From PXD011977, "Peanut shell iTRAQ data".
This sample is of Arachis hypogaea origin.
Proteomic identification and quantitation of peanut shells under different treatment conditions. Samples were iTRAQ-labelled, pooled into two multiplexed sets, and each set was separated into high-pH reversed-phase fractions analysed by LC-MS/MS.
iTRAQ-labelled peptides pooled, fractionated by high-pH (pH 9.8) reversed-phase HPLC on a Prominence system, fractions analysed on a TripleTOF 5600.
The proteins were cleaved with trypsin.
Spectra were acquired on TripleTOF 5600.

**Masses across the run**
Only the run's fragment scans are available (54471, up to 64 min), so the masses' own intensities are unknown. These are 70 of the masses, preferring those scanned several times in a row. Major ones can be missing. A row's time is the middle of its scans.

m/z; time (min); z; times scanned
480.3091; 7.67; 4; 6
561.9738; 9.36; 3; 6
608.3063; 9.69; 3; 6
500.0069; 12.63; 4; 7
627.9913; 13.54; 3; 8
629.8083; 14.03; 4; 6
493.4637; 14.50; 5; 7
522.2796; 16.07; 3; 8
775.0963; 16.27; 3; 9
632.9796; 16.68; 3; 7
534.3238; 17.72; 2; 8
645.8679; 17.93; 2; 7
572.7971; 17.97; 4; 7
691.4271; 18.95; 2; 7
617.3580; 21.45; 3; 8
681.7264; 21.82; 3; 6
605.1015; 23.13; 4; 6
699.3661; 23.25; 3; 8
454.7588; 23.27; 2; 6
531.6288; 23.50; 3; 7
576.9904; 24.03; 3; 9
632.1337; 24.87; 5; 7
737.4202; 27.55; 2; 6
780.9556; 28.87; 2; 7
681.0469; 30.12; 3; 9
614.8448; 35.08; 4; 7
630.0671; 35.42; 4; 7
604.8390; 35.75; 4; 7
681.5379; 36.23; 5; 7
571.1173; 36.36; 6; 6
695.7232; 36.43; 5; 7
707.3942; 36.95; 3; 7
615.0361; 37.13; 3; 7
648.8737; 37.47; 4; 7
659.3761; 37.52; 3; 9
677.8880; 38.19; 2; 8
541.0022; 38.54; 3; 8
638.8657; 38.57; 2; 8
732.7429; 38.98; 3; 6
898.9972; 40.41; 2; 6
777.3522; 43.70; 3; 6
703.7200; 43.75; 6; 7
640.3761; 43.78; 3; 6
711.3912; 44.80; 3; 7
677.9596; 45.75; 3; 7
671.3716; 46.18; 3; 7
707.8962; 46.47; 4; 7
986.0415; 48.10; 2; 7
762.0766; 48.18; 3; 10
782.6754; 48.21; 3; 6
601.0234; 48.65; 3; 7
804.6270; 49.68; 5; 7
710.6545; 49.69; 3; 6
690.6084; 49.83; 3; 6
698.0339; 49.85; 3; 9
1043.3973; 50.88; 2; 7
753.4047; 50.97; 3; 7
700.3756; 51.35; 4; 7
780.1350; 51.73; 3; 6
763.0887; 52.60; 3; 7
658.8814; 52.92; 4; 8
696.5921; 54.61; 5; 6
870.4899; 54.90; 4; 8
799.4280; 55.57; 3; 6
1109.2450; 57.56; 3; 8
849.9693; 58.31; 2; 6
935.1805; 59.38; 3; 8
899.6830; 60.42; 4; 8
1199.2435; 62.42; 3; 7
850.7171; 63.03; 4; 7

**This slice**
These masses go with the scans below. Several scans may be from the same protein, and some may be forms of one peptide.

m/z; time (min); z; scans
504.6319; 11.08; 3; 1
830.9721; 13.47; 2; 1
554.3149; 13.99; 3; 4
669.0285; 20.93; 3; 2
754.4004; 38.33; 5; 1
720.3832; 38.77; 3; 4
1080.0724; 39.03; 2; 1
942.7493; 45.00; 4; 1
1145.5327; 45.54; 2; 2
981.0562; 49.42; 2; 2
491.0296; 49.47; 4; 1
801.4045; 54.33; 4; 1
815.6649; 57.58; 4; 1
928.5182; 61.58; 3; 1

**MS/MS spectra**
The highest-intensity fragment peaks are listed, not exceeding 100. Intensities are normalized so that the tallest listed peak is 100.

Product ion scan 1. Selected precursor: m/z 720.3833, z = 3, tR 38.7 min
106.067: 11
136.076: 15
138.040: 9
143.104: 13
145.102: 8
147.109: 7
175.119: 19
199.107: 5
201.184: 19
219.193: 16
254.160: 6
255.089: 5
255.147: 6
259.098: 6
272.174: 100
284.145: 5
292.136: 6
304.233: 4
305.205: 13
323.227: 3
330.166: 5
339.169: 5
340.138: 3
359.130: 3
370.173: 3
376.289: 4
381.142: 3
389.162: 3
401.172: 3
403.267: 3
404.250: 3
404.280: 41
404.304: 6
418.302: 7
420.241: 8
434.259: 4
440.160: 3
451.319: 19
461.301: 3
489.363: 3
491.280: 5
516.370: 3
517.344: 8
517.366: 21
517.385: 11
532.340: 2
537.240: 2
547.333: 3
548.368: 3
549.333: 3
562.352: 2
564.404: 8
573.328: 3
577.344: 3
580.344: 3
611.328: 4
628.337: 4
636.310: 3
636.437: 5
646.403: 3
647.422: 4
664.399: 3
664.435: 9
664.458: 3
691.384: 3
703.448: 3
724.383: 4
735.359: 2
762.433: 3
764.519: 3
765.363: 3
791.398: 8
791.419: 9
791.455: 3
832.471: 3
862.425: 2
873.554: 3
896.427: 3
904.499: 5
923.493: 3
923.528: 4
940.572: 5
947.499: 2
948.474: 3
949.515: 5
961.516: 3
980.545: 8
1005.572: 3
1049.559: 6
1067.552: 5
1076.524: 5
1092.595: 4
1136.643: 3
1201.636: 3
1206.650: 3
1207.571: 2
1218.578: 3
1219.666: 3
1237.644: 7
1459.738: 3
Candidate: [iTRAQ8plex]-VLFGSDGSSTLYQLDPR
Reliability: 99%
Fragment annotation:
y1 175.119
y2 272.174
y5 628.337
y6 791.398
y7 904.499
b1 404.280
b2 517.366
b3 664.435
b6 923.528
b7 980.545
b8 1067.552
y2-H2O 254.160
y2-NH3 255.147
y3-NH3 370.173
b4-H2O 703.448
b8-H2O 1049.559
b10-H2O 1237.644
a1 376.289
a2 489.363
a3 636.437
imm Y 136.076

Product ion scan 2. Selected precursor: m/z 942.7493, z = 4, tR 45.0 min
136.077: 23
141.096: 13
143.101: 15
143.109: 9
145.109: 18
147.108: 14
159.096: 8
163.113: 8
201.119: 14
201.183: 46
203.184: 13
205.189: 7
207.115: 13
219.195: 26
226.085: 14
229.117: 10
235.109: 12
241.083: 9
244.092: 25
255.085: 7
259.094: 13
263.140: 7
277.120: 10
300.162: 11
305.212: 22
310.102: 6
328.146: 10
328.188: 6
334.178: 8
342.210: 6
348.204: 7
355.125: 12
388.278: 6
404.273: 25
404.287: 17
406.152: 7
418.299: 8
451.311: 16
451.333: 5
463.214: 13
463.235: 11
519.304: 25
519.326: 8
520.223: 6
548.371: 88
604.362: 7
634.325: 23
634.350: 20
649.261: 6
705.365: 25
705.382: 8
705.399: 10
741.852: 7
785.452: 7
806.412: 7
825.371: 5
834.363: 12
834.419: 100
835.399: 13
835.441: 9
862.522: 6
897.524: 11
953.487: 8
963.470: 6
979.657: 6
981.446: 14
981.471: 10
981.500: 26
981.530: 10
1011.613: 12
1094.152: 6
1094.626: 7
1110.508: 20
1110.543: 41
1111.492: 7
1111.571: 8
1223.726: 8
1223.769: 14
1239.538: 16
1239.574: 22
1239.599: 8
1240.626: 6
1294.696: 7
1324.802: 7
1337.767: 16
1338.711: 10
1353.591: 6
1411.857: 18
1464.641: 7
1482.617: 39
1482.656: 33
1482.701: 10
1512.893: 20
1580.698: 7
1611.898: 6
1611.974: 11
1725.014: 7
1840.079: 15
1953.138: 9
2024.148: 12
Candidate: [iTRAQ8plex]-VDDAEFEENEVYAIDIVTSTGEGK[iTRAQ8plex]PK[iTRAQ8plex]
Reliability: 99%
Fragment annotation:
y1 451.311
y2 548.371
y6 1223.769
y7 1324.802
y8 1411.857
y9 1512.893
y10 1611.974
y11 1725.014
y12 1840.079
y13 1953.138
y14 2024.148
b1 404.287
b2 519.304
b3 634.325
b4 705.365
b5 834.419
b6 981.471
b7 1110.508
b8 1239.574
b9 1353.591
b10 1482.656
b6-H2O 963.470
b10-H2O 1464.641
a6 953.487
int. GEG 244.092
int. DIV 328.188
int. VYA 334.178
imm Y 136.077
whole tag 305.212

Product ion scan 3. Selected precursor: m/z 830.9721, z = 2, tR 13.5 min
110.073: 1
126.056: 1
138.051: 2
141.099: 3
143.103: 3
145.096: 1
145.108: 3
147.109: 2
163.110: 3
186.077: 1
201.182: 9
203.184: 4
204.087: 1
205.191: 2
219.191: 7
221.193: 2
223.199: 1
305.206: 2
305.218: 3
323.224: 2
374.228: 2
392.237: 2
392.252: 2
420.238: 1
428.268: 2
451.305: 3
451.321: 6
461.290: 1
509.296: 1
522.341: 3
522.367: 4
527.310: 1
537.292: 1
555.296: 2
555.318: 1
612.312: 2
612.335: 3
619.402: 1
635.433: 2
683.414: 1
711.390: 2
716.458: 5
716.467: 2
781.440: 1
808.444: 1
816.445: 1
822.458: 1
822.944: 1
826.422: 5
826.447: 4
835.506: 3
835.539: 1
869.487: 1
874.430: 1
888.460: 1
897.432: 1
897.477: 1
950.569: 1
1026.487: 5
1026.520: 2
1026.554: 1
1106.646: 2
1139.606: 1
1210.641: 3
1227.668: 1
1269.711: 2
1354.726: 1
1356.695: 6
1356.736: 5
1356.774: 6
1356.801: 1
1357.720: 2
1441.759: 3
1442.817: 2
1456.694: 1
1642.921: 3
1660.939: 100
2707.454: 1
Candidate: [iTRAQ8plex]-SYGVDAEIAK[iTRAQ8plex]
Reliability: 90%
Fragment annotation:
y1 451.321
y2 522.367
y3 635.433
y5 835.506
y6 950.569
y8 1106.646
y9 1269.711
b1 392.252
b2 555.318
b3 612.335
b4 711.390
b5 826.422
b6 897.477
b7 1026.520
b8 1139.606
b9 1210.641
b2-H2O 537.292
a2 527.310
a4 683.414
prec-NH3++ 822.458
whole tag 305.218

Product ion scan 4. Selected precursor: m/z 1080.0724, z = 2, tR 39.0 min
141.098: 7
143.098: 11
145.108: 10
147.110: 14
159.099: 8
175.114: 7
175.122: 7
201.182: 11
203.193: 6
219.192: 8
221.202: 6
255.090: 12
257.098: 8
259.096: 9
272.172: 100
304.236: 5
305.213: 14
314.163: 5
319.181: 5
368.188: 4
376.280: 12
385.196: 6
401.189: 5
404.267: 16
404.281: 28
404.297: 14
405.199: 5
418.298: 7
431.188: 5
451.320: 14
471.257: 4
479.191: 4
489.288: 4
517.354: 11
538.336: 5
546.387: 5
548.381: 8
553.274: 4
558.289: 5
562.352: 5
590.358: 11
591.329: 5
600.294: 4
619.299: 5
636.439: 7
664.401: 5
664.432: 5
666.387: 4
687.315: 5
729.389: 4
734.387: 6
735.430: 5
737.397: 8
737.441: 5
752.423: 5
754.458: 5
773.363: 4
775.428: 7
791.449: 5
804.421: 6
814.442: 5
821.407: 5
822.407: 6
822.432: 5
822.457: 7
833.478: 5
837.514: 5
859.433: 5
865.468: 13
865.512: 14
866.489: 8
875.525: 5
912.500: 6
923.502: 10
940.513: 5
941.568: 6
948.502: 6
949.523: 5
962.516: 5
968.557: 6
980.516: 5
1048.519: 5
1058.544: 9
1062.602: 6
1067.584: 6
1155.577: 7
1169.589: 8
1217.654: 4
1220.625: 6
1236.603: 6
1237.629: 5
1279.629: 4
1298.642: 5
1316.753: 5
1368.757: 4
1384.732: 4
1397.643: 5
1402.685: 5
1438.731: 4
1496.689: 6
Same neutral mass as scan 1, in a different charge state and at about the same time. Recurring here: that scan's b1, b3, y1 and y2.
Candidate: [iTRAQ8plex]-VLFGSDGSSTLYQLDPR
Reliability: 98%
Fragment annotation:
y1 175.122
y2 272.172
y11 1236.603
b1 404.281
b3 664.432
b6 923.502
b7 980.516
b8 1067.584
b11 1368.757
b7-H2O 962.516
b10-H2O 1237.629
a1 376.280
a3 636.439
whole tag 305.213

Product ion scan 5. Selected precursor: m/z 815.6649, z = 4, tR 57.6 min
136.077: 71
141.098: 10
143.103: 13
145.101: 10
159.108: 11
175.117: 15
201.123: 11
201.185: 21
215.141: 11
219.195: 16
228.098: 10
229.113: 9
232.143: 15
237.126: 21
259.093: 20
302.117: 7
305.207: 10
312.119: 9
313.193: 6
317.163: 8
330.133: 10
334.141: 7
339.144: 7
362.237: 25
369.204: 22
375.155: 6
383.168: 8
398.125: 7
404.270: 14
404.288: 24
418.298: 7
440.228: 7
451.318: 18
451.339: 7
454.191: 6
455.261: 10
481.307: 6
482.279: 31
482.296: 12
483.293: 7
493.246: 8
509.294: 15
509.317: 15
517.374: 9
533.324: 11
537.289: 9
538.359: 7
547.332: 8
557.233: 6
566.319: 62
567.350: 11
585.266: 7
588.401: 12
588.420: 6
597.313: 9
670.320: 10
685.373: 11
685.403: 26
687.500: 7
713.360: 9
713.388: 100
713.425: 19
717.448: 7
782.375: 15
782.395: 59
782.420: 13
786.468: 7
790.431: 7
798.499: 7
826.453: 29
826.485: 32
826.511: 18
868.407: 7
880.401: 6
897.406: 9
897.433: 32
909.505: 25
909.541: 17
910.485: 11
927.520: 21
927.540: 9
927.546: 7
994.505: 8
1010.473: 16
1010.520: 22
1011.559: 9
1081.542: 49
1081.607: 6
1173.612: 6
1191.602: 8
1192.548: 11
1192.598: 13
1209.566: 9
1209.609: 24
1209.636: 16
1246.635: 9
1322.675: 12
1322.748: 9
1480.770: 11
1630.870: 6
Candidate: [iTRAQ8plex]-GFGFITYSSVEEASSAIQALDGQDLHGR
Reliability: 99%
Fragment annotation:
y1 175.117
y2 232.143
y3 369.204
y4 482.279
y5 597.313
y7 782.395
y8 897.406
y9 1010.520
y10 1081.542
y11 1209.609
y12 1322.675
y14 1480.770
b1 362.237
b2 509.294
b3 566.319
b4 713.388
b5 826.485
b6 927.520
y8-NH3 880.401
y11-H2O 1191.602
y11-NH3 1192.548
b6-H2O 909.505
b9-H2O 1246.635
a2 481.307
a4 685.403
int. IT 215.141
int. EE 259.093
int. EEA-H2O 312.119
int. EEA 330.133
int. EASS 375.155
imm Y 136.077

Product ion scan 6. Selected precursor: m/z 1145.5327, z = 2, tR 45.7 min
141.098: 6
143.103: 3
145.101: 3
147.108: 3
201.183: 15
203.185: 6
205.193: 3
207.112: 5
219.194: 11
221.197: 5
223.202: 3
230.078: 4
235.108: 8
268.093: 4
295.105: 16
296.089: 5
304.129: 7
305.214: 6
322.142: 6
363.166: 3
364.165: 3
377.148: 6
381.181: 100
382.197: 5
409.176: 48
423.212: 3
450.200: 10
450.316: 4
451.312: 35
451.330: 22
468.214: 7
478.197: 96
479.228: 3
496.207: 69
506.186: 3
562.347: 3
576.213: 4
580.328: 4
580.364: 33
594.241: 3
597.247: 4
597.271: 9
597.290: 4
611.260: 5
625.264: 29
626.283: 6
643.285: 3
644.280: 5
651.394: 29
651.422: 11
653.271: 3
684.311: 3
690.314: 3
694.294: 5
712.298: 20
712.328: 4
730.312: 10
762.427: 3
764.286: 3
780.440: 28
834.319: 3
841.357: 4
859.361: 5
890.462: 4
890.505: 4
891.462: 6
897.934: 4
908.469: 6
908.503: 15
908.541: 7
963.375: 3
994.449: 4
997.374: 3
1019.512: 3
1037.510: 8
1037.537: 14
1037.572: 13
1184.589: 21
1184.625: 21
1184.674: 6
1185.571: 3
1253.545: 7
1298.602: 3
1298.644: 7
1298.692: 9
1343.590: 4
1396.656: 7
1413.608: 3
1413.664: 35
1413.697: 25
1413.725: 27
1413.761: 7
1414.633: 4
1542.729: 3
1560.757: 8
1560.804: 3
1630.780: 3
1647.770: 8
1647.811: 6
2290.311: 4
Candidate: no reliable match

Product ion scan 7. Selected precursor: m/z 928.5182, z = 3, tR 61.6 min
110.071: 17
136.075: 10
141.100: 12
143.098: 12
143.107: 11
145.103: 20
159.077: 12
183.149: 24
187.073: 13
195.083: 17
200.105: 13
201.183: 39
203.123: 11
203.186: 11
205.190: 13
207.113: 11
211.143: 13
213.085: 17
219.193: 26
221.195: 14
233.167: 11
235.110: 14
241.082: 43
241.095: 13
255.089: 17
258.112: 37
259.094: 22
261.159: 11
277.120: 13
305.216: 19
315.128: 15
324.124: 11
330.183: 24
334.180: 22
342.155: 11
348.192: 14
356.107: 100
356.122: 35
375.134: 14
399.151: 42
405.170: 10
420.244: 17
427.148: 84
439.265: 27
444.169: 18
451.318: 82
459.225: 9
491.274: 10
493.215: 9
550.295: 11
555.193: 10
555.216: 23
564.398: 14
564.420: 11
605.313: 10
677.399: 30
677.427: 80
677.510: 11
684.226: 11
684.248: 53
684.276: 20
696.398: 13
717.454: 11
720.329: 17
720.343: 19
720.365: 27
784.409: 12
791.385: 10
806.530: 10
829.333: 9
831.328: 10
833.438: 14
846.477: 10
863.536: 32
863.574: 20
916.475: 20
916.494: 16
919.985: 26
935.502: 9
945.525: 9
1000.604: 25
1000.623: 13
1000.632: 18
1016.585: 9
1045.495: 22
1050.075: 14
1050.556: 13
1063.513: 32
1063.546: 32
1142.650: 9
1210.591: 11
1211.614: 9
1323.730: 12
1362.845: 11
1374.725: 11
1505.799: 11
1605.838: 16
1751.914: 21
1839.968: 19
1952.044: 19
Candidate: [iTRAQ8plex]-DANDITEFLVPILDFVPEK[iTRAQ8plex]
Reliability: 99%
Fragment annotation:
y1 451.318
y3 677.427
b1 420.244
b2 491.274
b3 605.313
b4 720.343
b5 833.438
b7 1063.513
b8 1210.591
b6-H2O 916.475
b7-H2O 1045.495

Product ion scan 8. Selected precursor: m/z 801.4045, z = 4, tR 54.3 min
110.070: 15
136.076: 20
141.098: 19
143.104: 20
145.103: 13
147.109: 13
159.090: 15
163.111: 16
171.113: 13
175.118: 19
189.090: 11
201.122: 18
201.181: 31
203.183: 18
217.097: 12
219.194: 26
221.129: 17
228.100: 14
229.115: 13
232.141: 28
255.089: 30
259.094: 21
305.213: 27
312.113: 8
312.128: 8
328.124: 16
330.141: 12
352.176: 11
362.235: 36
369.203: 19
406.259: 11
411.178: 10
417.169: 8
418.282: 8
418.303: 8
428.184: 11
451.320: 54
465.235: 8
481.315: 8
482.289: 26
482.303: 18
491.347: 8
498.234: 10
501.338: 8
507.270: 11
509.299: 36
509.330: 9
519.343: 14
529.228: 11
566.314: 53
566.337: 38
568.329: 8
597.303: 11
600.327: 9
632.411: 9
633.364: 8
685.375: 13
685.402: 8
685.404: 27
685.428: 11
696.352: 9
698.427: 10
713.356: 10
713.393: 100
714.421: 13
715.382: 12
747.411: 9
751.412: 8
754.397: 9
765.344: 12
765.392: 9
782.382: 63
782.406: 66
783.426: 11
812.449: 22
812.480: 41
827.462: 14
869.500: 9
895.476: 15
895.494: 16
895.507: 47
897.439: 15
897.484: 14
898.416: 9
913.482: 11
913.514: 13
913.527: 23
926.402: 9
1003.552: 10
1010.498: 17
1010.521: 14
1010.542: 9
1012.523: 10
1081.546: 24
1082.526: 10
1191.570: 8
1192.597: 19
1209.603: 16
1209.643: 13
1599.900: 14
Candidate: unknown

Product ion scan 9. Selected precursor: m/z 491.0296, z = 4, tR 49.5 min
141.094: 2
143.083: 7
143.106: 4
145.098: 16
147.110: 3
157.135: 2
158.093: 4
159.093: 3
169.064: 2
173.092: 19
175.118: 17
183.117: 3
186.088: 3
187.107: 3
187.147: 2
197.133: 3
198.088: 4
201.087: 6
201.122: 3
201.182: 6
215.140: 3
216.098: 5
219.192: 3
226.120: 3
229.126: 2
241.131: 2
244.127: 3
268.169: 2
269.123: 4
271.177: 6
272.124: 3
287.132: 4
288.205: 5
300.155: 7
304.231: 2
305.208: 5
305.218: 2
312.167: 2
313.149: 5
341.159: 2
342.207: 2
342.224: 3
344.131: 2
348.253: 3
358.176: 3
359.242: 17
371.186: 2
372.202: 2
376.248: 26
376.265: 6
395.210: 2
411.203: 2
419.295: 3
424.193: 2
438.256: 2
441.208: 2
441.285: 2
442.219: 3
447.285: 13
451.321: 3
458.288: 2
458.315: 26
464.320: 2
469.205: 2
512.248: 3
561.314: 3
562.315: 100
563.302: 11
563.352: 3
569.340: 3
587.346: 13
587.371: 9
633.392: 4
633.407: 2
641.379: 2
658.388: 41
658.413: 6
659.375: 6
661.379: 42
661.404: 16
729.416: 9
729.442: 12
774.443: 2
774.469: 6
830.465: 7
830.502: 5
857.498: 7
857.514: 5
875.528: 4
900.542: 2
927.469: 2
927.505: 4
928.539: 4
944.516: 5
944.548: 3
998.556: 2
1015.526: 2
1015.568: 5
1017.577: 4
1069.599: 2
Candidate: [iTRAQ8plex]-AADVITAANTAAEVALR
Reliability: 99%
Fragment annotation:
y1 175.118
y2 288.205
y3 359.242
y4 458.315
y5 587.346
y6 658.388
y7 729.416
y8 830.465
y9 944.516
y10 1015.568
b1 376.248
b2 447.285
b3 562.315
b4 661.379
b5 774.469
b6 875.528
b8 1017.577
y1-NH3 158.093
y2-NH3 271.177
y3-NH3 342.207
y4-NH3 441.285
y5-H2O 569.340
y9-NH3 927.505
b6-H2O 857.498
b7-H2O 928.539
a1 348.253
a2 419.295
a4 633.392
int. AA 143.083
int. TA-CO 145.098
int. TA 173.092
int. AN 186.088
int. NT-H2O 198.088
int. AE 201.087
int. IT 215.140
int. NT 216.098
int. TAA-H2O 226.120
int. TAA 244.127
int. AAE 272.124
int. AEV 300.155

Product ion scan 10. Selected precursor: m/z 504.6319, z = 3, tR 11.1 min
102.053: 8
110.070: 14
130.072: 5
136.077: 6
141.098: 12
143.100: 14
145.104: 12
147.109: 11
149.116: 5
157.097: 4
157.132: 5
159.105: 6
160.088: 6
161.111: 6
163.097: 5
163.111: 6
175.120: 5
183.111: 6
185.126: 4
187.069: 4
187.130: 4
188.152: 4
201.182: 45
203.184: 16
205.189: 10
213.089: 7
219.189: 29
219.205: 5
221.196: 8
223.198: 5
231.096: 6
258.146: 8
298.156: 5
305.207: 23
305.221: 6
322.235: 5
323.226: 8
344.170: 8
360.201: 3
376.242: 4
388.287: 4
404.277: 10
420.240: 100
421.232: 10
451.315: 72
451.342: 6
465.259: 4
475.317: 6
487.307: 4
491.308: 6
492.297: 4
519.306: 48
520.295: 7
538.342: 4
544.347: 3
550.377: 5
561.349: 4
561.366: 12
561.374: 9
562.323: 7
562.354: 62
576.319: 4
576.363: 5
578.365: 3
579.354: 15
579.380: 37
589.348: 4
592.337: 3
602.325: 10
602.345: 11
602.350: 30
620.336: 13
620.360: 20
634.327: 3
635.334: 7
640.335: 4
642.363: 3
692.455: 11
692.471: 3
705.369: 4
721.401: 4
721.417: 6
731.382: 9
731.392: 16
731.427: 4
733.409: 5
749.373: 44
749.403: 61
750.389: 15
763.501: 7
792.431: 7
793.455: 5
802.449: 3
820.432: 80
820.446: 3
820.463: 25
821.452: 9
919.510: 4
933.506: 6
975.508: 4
Candidate: [iTRAQ8plex]-DVTEAIQK[iTRAQ8plex]
Reliability: 99%
Fragment annotation:
y1 451.315
y2 579.380
y3 692.455
y4 763.501
b1 420.240
b2 519.306
b3 620.360
b4 749.403
b5 820.432
b6 933.506
y2-H2O 561.366
y2-NH3 562.354
b3-H2O 602.345
b4-H2O 731.392
a2 491.308
a4 721.401
int. TE-H2O 213.089
int. TE 231.096

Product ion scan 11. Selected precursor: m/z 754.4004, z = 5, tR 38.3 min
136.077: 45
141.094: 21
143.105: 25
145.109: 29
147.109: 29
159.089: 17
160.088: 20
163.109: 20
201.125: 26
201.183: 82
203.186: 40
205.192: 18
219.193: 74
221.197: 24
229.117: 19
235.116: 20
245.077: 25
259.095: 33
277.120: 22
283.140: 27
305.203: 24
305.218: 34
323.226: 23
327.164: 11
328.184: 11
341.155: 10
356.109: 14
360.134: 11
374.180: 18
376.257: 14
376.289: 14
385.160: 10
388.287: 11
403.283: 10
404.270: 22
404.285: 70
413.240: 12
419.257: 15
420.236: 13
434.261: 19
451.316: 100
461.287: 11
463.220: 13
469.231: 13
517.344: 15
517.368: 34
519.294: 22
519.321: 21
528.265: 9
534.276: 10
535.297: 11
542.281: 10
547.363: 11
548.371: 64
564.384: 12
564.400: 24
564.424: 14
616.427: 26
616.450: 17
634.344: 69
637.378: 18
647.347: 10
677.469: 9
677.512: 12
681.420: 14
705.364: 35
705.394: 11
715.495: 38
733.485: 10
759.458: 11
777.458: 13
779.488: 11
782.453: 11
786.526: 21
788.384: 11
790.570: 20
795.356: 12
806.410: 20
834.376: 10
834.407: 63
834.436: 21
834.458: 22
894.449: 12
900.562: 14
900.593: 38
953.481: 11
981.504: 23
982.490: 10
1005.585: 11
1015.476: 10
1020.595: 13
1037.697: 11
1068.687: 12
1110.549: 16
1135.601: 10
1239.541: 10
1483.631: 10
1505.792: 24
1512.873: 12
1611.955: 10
Same neutral mass as scan 2, at another charge, but 7 min earlier. Recurring here: that scan's b1, b4, b5, y1, y2, y9 and y10.
Candidate: [iTRAQ8plex]-VDDAEFEENEVYAIDIVTSTGEGK[iTRAQ8plex]PK[iTRAQ8plex]
Reliability: 90%
Fragment annotation:
y1 451.316
y2 548.371
y4 1037.697
y9 1512.873
y10 1611.955
b1 404.285
b3 634.344
b4 705.364
b5 834.407
a1 376.289
int. DIV 328.184
int. AIDI 413.240
int. EVYA 463.220
imm Y 136.077

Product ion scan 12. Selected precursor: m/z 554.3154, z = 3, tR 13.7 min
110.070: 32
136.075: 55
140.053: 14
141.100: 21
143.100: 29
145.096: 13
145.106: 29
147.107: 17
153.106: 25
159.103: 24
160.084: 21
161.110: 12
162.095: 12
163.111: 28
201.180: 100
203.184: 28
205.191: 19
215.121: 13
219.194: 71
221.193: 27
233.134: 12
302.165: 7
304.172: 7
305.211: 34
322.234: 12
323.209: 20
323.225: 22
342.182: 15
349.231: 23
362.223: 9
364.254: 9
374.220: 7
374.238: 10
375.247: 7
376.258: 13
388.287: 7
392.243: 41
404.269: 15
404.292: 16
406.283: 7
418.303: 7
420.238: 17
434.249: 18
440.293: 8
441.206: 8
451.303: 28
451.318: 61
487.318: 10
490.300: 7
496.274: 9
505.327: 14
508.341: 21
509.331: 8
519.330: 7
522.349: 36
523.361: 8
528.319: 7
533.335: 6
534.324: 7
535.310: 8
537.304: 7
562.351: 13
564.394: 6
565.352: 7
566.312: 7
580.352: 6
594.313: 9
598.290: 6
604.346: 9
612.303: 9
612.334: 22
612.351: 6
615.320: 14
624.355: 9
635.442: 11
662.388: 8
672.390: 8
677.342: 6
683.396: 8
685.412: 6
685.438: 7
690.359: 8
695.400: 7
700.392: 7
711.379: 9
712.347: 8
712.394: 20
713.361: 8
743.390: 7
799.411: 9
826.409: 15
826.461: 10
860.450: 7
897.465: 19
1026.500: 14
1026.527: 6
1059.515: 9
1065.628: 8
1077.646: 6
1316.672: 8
Same neutral mass as scan 3, in a different charge state and at about the same time. Recurring here: scan 3's b1, b3, b5, b6, b7, y1 and y3.
Candidate: [iTRAQ8plex]-SYGVDAEIAK[iTRAQ8plex]
Reliability: 99%
Fragment annotation:
y1 451.318
y2 522.349
y3 635.442
b1 392.243
b3 612.334
b5 826.409
b6 897.465
b7 1026.500
y2-NH3 505.327
y4-NH3++ 374.238
b2-H2O 537.304
b3-H2O 594.313
a1 364.254
imm Y 136.075
whole tag 305.211

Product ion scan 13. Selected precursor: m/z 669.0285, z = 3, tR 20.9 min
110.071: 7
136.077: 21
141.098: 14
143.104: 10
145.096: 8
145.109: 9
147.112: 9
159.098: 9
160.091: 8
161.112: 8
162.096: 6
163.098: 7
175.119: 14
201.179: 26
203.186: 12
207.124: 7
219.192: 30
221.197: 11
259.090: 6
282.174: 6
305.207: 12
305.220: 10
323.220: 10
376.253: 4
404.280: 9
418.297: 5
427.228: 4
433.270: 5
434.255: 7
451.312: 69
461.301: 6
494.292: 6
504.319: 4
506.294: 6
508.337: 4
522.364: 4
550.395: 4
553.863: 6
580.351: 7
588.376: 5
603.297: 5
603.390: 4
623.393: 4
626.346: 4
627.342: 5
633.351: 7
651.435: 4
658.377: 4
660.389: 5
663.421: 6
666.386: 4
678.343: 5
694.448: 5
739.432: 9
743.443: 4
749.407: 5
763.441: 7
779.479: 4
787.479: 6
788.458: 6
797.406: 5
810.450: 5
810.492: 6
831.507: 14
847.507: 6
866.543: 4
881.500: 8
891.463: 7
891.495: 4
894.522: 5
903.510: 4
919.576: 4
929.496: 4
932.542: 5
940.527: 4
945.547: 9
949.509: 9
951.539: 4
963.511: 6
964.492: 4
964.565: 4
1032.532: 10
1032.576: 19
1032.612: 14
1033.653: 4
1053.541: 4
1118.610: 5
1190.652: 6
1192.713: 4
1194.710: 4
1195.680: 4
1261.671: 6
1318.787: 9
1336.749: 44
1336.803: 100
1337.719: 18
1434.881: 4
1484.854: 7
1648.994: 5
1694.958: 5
Candidate: [iTRAQ8plex]-SSFLAAADDSGEVK[iTRAQ8plex]
Reliability: 90%
Fragment annotation:
y1 451.312
y2 550.395
y7 1053.541
b3 626.346
b4 739.432
b5 810.450
b6 881.500

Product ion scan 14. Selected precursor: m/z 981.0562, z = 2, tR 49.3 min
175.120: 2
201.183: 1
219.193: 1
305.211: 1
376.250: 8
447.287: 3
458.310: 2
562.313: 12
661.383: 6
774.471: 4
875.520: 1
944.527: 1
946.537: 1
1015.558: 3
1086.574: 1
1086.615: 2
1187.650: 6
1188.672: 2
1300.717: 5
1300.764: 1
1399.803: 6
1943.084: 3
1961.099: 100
The same neutral mass as scan 9, at another charge and at about the same time. The peaks in common include that scan's b3, b4, b5, b6, y1, y4, y9 and y10.
Candidate: [iTRAQ8plex]-AADVITAANTAAEVALR
Reliability: 99%
Fragment annotation:
y1 175.120
y4 458.310
y9 944.527
y10 1015.558
y11 1086.574
y12 1187.650
y13 1300.717
y14 1399.803
b1 376.250
b2 447.287
b3 562.313
b4 661.383
b5 774.471
b6 875.520
b7 946.537
prec 1961.099
whole tag 305.211

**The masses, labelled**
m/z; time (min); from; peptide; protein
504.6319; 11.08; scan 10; [iTRAQ8plex]-DVTEAIQK[iTRAQ8plex]; ERBB-3 BINDING PROTEIN 1 (A0A444ZJQ9)
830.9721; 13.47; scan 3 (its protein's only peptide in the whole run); [iTRAQ8plex]-SYGVDAEIAK[iTRAQ8plex]; PPIase cyclophilin-type domain-containing protein (A0A445A1Y7) (rests on one peptide)
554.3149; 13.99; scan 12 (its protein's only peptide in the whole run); [iTRAQ8plex]-SYGVDAEIAK[iTRAQ8plex]; PPIase cyclophilin-type domain-containing protein (A0A445A1Y7) (rests on one peptide)
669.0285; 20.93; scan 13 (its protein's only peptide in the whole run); [iTRAQ8plex]-SSFLAAADDSGEVK[iTRAQ8plex]; Cellulose synthase (A0A444ZRH8) (rests on one peptide)
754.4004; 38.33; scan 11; [iTRAQ8plex]-VDDAEFEENEVYAIDIVTSTGEGK[iTRAQ8plex]PK[iTRAQ8plex]; ERBB-3 BINDING PROTEIN 1 (A0A444ZJQ9)
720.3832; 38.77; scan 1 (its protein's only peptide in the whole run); [iTRAQ8plex]-VLFGSDGSSTLYQLDPR; non-specific serine/threonine protein kinase (A0A444YXC0) (rests on one peptide)
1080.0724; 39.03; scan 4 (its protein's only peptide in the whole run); [iTRAQ8plex]-VLFGSDGSSTLYQLDPR; non-specific serine/threonine protein kinase (A0A444YXC0) (rests on one peptide)
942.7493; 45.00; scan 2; [iTRAQ8plex]-VDDAEFEENEVYAIDIVTSTGEGK[iTRAQ8plex]PK[iTRAQ8plex]; ERBB-3 BINDING PROTEIN 1 (A0A444ZJQ9)
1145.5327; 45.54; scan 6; unknown; -
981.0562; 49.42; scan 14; [iTRAQ8plex]-AADVITAANTAAEVALR; ERBB-3 BINDING PROTEIN 1 (A0A444ZJQ9)
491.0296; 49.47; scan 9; [iTRAQ8plex]-AADVITAANTAAEVALR; ERBB-3 BINDING PROTEIN 1 (A0A444ZJQ9)
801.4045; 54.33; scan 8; unknown; -
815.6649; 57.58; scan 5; [iTRAQ8plex]-GFGFITYSSVEEASSAIQALDGQDLHGR; RRM domain-containing protein (A0A444X7K9)
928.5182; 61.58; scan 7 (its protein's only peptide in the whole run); [iTRAQ8plex]-DANDITEFLVPILDFVPEK[iTRAQ8plex]; non-specific serine/threonine protein kinase (A0A445E718) (rests on one peptide)

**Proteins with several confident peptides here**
- Scans 2, 9, 10, 11 and 14: 3 peptides of ERBB-3 BINDING PROTEIN 1 (Ahy_B04g071034, A0A444ZJQ9). These scans cover residues 137-153, 163-170 and 209-234 of its 391 residues.